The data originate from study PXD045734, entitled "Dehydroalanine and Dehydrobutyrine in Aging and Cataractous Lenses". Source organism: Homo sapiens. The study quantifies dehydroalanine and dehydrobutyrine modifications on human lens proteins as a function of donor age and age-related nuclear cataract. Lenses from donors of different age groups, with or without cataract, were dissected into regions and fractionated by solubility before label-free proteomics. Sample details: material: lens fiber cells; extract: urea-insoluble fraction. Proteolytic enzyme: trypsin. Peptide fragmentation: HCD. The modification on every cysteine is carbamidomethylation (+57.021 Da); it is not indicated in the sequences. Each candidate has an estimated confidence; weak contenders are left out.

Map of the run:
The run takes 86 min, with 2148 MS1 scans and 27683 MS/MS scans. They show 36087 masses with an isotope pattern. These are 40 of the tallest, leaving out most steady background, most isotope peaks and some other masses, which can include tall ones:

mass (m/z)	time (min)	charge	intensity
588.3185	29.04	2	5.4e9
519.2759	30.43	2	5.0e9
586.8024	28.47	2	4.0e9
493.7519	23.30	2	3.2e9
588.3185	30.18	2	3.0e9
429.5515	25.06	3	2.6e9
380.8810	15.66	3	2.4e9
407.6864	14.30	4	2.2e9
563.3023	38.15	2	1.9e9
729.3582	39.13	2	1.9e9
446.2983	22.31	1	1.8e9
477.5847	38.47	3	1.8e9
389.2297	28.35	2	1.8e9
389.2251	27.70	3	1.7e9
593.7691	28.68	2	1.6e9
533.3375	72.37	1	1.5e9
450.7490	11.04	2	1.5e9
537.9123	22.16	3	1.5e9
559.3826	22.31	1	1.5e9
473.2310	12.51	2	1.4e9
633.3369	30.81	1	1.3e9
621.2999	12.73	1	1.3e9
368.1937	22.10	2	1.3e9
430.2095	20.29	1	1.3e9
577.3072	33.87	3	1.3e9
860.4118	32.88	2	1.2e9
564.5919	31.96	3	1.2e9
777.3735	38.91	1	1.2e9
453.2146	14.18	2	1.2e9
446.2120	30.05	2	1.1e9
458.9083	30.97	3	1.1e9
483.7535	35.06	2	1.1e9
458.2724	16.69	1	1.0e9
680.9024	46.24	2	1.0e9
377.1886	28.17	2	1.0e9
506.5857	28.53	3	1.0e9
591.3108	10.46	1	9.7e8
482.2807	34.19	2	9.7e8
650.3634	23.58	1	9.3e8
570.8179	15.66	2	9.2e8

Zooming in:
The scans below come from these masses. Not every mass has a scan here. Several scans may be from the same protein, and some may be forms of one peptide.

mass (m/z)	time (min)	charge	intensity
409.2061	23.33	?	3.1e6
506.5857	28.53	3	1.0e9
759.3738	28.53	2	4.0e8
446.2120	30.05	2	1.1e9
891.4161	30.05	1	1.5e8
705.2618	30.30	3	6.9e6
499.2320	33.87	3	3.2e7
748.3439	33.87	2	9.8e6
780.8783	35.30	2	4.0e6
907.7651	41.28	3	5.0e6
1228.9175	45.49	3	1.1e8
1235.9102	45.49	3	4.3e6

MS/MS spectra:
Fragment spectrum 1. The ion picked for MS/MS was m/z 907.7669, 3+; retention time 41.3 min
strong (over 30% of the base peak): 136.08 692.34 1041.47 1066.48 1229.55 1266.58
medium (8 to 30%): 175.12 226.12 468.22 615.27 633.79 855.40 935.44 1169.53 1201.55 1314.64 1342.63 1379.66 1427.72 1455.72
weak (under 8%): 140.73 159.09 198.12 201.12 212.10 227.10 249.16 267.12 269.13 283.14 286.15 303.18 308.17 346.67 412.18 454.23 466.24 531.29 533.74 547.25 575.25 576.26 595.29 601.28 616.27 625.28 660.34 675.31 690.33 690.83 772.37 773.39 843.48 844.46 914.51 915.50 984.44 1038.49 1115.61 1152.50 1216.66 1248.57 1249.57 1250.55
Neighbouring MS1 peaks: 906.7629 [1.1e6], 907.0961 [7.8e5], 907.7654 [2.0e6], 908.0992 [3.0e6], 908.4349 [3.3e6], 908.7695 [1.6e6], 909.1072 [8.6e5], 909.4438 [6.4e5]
Ion assignments: 175.12 y1 +R | 303.18 y2 +Q | 466.24 y3 +Y | 595.29 y4 +E | 692.34 y5 +P | 346.67 y5++ | 855.40 y6 +Y | 984.44 y7 +E | 1041.47 y8 +G | 1169.53 y9 +Q | 1266.58 y10 +P | 633.79 y10++ | 1379.66 y11 +L | 690.33 y11++ | 286.15 b2 +ER | 772.37 b7 | 935.44 b8 +Y | 468.22 b8++ | 1066.48 b9 +M | 533.74 b9++ | 1229.55 b10 +Y | 615.27 b10++ | 1342.63 b11 +I | 1455.72 b12 +L | 675.31 y5-NH3 | 1152.50 y9-NH3 | 576.26 y9-H2O++ | 1248.57 y10-H2O | 625.28 y10-NH3++ | 269.13 b2-NH3 | 1201.55 b20-NH3++ | 1038.49 a9 | 1314.64 a11 | 1427.72 a12 | 198.12 internal PQ-CO | 212.10 internal PN | 226.12 internal PQ | 227.10 internal PE | 283.14 internal PQG | 412.18 internal PQGE | 575.25 internal PQGEY | 136.08 immonium Y | 690.83 y11++ isotope
Plausible peptides:
  ERPNFAGYMYILPQGEYPEYQR: 99%

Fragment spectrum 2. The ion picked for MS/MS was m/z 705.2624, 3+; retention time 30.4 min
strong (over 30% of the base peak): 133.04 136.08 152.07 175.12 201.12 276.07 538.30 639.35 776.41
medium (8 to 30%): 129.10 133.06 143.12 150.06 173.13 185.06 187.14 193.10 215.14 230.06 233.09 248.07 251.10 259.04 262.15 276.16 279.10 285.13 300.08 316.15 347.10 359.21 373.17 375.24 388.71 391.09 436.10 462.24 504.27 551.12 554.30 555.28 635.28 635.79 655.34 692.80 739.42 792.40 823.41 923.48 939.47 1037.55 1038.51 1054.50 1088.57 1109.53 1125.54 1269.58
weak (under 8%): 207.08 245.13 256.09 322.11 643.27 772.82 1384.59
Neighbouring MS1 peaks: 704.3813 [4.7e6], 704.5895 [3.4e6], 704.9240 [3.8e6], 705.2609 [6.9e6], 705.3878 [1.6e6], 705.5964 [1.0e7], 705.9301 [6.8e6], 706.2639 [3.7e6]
Ion assignments: none
Plausible peptides: not identified

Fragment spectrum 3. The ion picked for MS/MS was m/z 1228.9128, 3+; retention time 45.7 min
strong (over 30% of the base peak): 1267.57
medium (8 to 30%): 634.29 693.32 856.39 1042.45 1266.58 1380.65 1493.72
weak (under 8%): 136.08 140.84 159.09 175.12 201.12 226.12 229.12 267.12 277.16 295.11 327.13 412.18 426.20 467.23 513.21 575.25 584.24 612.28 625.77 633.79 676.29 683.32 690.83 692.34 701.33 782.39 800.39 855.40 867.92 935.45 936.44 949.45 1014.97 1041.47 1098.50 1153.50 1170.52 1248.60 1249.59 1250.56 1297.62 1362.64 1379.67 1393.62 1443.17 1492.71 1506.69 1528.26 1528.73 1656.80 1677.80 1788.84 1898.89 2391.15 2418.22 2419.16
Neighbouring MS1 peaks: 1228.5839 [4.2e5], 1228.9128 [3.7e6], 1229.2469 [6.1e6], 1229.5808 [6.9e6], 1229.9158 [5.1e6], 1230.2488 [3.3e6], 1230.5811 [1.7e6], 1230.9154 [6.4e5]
Ion assignments: 175.12 y1 +R | 467.23 y3 +YQ(deam) | 693.32 y5 +PE | 856.39 y6 +Y | 1042.45 y8 +GE | 1170.52 y9 +Q | 1267.57 y10 +P | 634.29 y10++ | 1380.65 y11 +L | 690.83 y11++ | 1493.72 y12 +I | 1656.80 y13 +Y | 1443.17 y23++ | 1492.71 y24++ +V | 229.12 b2 +VE | 701.33 b7 | 800.39 b8 +V | 1248.60 b11 +YER | 1677.80 b15 | 867.92 b16++ +G | 949.45 b17++ +Y | 1014.97 b18++ +M | 676.29 y5-NH3 | 513.21 y8-NH3++ | 625.77 y10-NH3++ | 1362.64 y11-H2O | 426.20 b5-H2O | 612.28 b6-H2O | 683.32 b7-H2O | 782.39 b8-H2O | 1249.59 b22-NH3++ | 201.12 a2 | 226.12 internal PQ | 267.12 internal YM-CO | 277.16 internal YI | 295.11 internal YM | 412.18 internal PQGE | 575.25 internal PQGEY | 136.08 immonium Y | 159.09 immonium W
Plausible peptides:
  VEGGTWAVYERPNFAGYMYILPQGEYPEYQ(deam)R: 98%

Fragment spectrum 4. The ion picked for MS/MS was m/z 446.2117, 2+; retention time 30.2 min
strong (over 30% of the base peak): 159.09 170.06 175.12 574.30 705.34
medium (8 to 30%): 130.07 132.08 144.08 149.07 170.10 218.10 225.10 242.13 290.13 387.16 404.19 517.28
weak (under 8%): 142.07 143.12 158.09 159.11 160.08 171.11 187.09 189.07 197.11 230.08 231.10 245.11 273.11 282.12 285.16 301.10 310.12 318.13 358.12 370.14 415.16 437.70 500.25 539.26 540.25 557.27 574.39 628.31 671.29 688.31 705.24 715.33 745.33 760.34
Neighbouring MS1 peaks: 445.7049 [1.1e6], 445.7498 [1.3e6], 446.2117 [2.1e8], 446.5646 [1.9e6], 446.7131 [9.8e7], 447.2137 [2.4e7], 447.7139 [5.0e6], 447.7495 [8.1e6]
Ion assignments: 175.12 y1 +R | 404.19 y3 +ND | 517.28 y4 +L | 574.30 y5 +G | 705.34 y6 +M | 318.13 b2 +WM | 158.09 y1-NH3 | 387.16 y3-NH3 | 500.25 y4-NH3 | 557.27 y5-NH3 | 688.31 y6-NH3 | 290.13 a2 | 437.70 precursor-NH3++ | 143.12 internal GL-CO | 171.11 internal GL | 189.07 internal MG | 230.08 internal ND | 285.16 internal GLN | 159.09 immonium W
Plausible peptides:
  WMGLNDR: 99%

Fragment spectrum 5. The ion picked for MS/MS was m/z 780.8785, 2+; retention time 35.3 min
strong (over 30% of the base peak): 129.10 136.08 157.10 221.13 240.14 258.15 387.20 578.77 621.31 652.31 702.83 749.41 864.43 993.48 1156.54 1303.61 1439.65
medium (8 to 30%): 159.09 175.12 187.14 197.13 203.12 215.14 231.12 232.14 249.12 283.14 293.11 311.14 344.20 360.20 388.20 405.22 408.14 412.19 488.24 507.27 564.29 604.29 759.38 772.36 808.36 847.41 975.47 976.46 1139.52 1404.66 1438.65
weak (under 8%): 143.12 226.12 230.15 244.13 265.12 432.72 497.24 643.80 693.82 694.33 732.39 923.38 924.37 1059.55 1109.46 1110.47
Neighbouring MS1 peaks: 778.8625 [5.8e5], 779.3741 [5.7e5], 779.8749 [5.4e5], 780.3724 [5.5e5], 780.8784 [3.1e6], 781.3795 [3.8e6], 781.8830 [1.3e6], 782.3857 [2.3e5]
Ion assignments: 175.12 y1 +R | 232.14 y2 +G | 360.20 y3 +Q | 507.27 y4 +F | 621.31 y5 +N | 749.41 y6 +K | 864.43 y7 +D | 432.72 y7++ | 993.48 y8 +E | 497.24 y8++ | 1156.54 y9 +Y | 578.77 y9++ | 1303.61 y10 +F | 652.31 y10++ | 1404.66 y11 +T | 702.83 y11++ | 157.10 b1 +(carb)-I | 258.15 b2 +T | 405.22 b3 +F | 693.82 b11++ | 604.29 y5-NH3 | 847.41 y7-NH3 | 975.47 y8-H2O | 976.46 y8-NH3 | 488.24 y8-H2O++ | 1139.52 y9-NH3 | 643.80 y10-NH3++ | 694.33 y11-NH3++ | 240.14 b2-H2O | 387.20 b3-H2O | 129.10 a1 | 230.15 a2 | 772.36 precursor-NH3++ | 221.13 internal TF-CO | 244.13 internal DK | 249.12 internal TF | 265.12 internal YE-CO | 283.14 internal FY-CO | 293.11 internal YE | 311.14 internal FY | 408.14 internal YED | 412.19 internal TFY | 136.08 immonium Y
Plausible peptides:
  (carb)-ITFYEDKNFQGR: 90%

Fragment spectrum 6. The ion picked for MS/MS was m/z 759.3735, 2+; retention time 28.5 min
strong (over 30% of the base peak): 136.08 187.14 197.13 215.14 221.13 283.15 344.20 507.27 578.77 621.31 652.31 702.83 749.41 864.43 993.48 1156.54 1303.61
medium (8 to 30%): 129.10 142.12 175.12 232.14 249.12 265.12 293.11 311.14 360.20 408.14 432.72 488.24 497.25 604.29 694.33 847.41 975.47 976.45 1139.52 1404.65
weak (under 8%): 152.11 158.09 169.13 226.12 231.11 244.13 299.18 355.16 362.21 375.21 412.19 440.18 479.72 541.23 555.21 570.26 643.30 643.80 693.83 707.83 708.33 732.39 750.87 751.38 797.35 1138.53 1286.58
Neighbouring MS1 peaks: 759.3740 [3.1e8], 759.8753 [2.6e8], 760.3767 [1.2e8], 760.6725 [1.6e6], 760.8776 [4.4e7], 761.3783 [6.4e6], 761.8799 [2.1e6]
Relative to scan 5, this peptide measures about 43.01 Da lighter. The peaks in common include scan 5's y8, y8++, y9, y9++, y10, y10++, y11 and y11++. Shifted by that mass: scan 5's b2 to 215.14, b3 to 362.21.
Ion assignments: 175.12 y1 +R | 232.14 y2 +G | 360.20 y3 +Q | 507.27 y4 +F | 621.31 y5 +N | 749.41 y6 +K | 375.21 y6++ | 864.43 y7 +D | 432.72 y7++ | 993.48 y8 +E | 497.25 y8++ | 1156.54 y9 +Y | 578.77 y9++ | 1303.61 y10 +F | 652.31 y10++ | 1404.65 y11 +T | 702.83 y11++ | 215.14 b2 +IT | 362.21 b3 +F | 158.09 y1-NH3 | 604.29 y5-NH3 | 732.39 y6-NH3 | 847.41 y7-NH3 | 975.47 y8-H2O | 976.45 y8-NH3 | 488.24 y8-H2O++ | 1138.53 y9-H2O | 1139.52 y9-NH3 | 570.26 y9-NH3++ | 643.30 y10-H2O++ | 693.83 y11-H2O++ | 197.13 b2-H2O | 344.20 b3-H2O | 187.14 a2 | 750.87 precursor-NH3++ | 221.13 internal TF-CO | 231.11 internal TF-H2O | 244.13 internal DK | 249.12 internal TF | 265.12 internal YE-CO | 283.15 internal FY-CO | 293.11 internal YE | 311.14 internal FY | 408.14 internal YED | 412.19 internal TFY | 440.18 internal FYE | 541.23 internal TFYE | 555.21 internal FYED | 136.08 immonium Y | 694.33 y11-H2O++ isotope
Plausible peptides:
  ITFYEDKNFQGR: 99%

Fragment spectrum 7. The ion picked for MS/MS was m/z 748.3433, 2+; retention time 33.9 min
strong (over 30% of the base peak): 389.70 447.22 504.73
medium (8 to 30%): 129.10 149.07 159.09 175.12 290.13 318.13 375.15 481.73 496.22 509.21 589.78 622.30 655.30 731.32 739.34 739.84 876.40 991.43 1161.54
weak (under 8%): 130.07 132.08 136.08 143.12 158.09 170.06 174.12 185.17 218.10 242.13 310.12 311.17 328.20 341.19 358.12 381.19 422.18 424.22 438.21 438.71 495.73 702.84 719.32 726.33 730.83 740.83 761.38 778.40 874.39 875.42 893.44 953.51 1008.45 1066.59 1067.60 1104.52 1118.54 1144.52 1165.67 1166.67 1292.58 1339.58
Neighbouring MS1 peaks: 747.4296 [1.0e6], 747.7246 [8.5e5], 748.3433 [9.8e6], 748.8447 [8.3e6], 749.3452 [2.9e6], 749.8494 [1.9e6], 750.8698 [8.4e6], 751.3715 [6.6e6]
Ion assignments: 175.12 y1 +R | 422.18 y3 +SC | 509.21 y4 +S | 622.30 y5 +L | 778.40 y6 +R | 389.70 y6++ | 893.44 y7 +D | 447.22 y7++ | 504.73 y8++ +N(deam) | 589.78 y10++ +GL | 655.30 y11++ +M | 318.13 b2 +WM | 375.15 b3 +G | 874.39 b7 | 1161.54 b10 +LSS | 158.09 y1-NH3 | 761.38 y6-NH3 | 381.19 y6-NH3++ | 875.42 y7-H2O | 876.40 y7-NH3 | 438.21 y7-H2O++ | 438.71 y7-NH3++ | 991.43 y8-NH3 | 495.73 y8-H2O++ | 496.22 y8-NH3++ | 1104.52 y9-NH3 | 1292.58 y11-NH3 | 1144.52 b10-NH3 | 290.13 a2 | 739.34 precursor-H2O++ | 739.84 precursor-NH3++ | 159.09 immonium W
Plausible peptides:
  WMGLN(deam)DRLSSCR: 99%

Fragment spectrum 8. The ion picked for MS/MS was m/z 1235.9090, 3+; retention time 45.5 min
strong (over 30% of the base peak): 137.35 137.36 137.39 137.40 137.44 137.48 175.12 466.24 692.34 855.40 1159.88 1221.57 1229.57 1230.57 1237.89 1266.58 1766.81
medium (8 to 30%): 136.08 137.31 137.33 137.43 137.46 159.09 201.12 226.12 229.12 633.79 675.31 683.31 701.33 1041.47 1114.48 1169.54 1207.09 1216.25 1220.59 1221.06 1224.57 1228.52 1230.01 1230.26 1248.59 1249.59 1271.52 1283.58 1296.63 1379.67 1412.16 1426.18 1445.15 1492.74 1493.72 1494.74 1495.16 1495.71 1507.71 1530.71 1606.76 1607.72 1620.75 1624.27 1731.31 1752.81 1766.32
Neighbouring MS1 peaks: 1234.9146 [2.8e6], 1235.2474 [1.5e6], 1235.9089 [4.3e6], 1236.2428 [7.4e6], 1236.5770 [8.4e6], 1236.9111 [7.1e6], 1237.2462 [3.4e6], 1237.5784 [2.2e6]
Ion assignments: 175.12 y1 +R | 466.24 y3 +YQ | 692.34 y5 +PE | 855.40 y6 +Y | 1041.47 y8 +GE | 1169.54 y9 +Q | 1266.58 y10 +P | 633.79 y10++ | 1379.67 y11 +L | 1492.74 y12 +I | 1296.63 y21++ | 1159.88 y29+++ | 229.12 b2 +VE | 701.33 b7 | 1114.48 b10 +VYE(na) | 1220.59 b21++ | 1426.18 b25++ | 1507.71 b26++ +Y | 1620.75 b28++ +PE | 1766.32 b30++ +YQ | 675.31 y5-NH3 | 1445.15 y23-NH3++ | 683.31 b7-H2O | 201.12 a2 | 136.08 immonium Y | 159.09 immonium W | 1766.81 b30++ isotope
Plausible peptides:
  VEGGTWAVYERPNFAGYMYILPQGEYPEYQR with a sodium ion in place of a proton (+21.982 Da); the site is not settled: 40%

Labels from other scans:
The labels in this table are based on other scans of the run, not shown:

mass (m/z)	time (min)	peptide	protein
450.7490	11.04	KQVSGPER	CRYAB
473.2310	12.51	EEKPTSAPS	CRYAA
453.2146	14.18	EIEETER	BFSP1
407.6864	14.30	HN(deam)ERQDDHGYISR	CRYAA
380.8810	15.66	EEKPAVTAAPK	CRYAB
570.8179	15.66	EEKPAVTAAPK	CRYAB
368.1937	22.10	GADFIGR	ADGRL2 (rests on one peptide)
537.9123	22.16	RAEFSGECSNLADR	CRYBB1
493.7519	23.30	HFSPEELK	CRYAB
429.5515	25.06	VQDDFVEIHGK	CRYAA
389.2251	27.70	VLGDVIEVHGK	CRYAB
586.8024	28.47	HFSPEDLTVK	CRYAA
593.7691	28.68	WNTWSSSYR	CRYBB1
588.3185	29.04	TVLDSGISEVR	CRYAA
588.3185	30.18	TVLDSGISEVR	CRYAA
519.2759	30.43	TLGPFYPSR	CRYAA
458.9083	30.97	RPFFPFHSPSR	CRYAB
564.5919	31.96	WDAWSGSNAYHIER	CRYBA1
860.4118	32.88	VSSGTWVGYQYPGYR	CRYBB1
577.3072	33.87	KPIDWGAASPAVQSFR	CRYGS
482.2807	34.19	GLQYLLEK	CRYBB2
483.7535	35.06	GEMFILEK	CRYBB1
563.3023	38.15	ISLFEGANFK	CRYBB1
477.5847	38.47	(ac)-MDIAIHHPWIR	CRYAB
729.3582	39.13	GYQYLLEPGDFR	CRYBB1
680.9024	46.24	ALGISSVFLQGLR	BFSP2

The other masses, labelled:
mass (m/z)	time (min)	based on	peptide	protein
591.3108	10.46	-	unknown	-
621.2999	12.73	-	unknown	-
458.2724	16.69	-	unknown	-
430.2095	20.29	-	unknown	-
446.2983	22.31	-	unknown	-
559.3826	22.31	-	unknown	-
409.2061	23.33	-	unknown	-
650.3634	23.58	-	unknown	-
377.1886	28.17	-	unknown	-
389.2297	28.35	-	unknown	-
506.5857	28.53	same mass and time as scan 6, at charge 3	ITFYEDKNFQGR	CRYGS
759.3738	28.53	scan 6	ITFYEDKNFQGR	CRYGS
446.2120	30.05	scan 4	WMGLNDR	CRYGS
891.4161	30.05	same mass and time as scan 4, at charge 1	WMGLNDR	CRYGS
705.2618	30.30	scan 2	unknown	-
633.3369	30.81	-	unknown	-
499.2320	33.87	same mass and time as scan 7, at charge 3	WMGLN(deam)DRLSSCR	CRYGS
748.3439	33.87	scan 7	WMGLN(deam)DRLSSCR	CRYGS
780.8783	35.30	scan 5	(carb)-ITFYEDKNFQGR	CRYGS
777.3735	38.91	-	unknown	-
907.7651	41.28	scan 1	ERPNFAGYMYILPQGEYPEYQR	CRYGS
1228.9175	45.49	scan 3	VEGGTWAVYERPNFAGYMYILPQGEYPEYQ(deam)R	CRYGS
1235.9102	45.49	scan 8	VEGGTWAVYERPNFAGYMYILPQGEYPEYQR and a sodium ion in place of a proton (+21.982 Da), position not fixed by the fragments (only a guess)	CRYGS, if the peptide is right
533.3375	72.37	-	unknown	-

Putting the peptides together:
- Scans 1, 3, 4, 5, 6 and 7: 5 peptides of Gamma-crystallin S (CRYGS, P22914). These scans cover residues 8-19 and 42-84 of its 178 residues. Scan 8 may belong here too.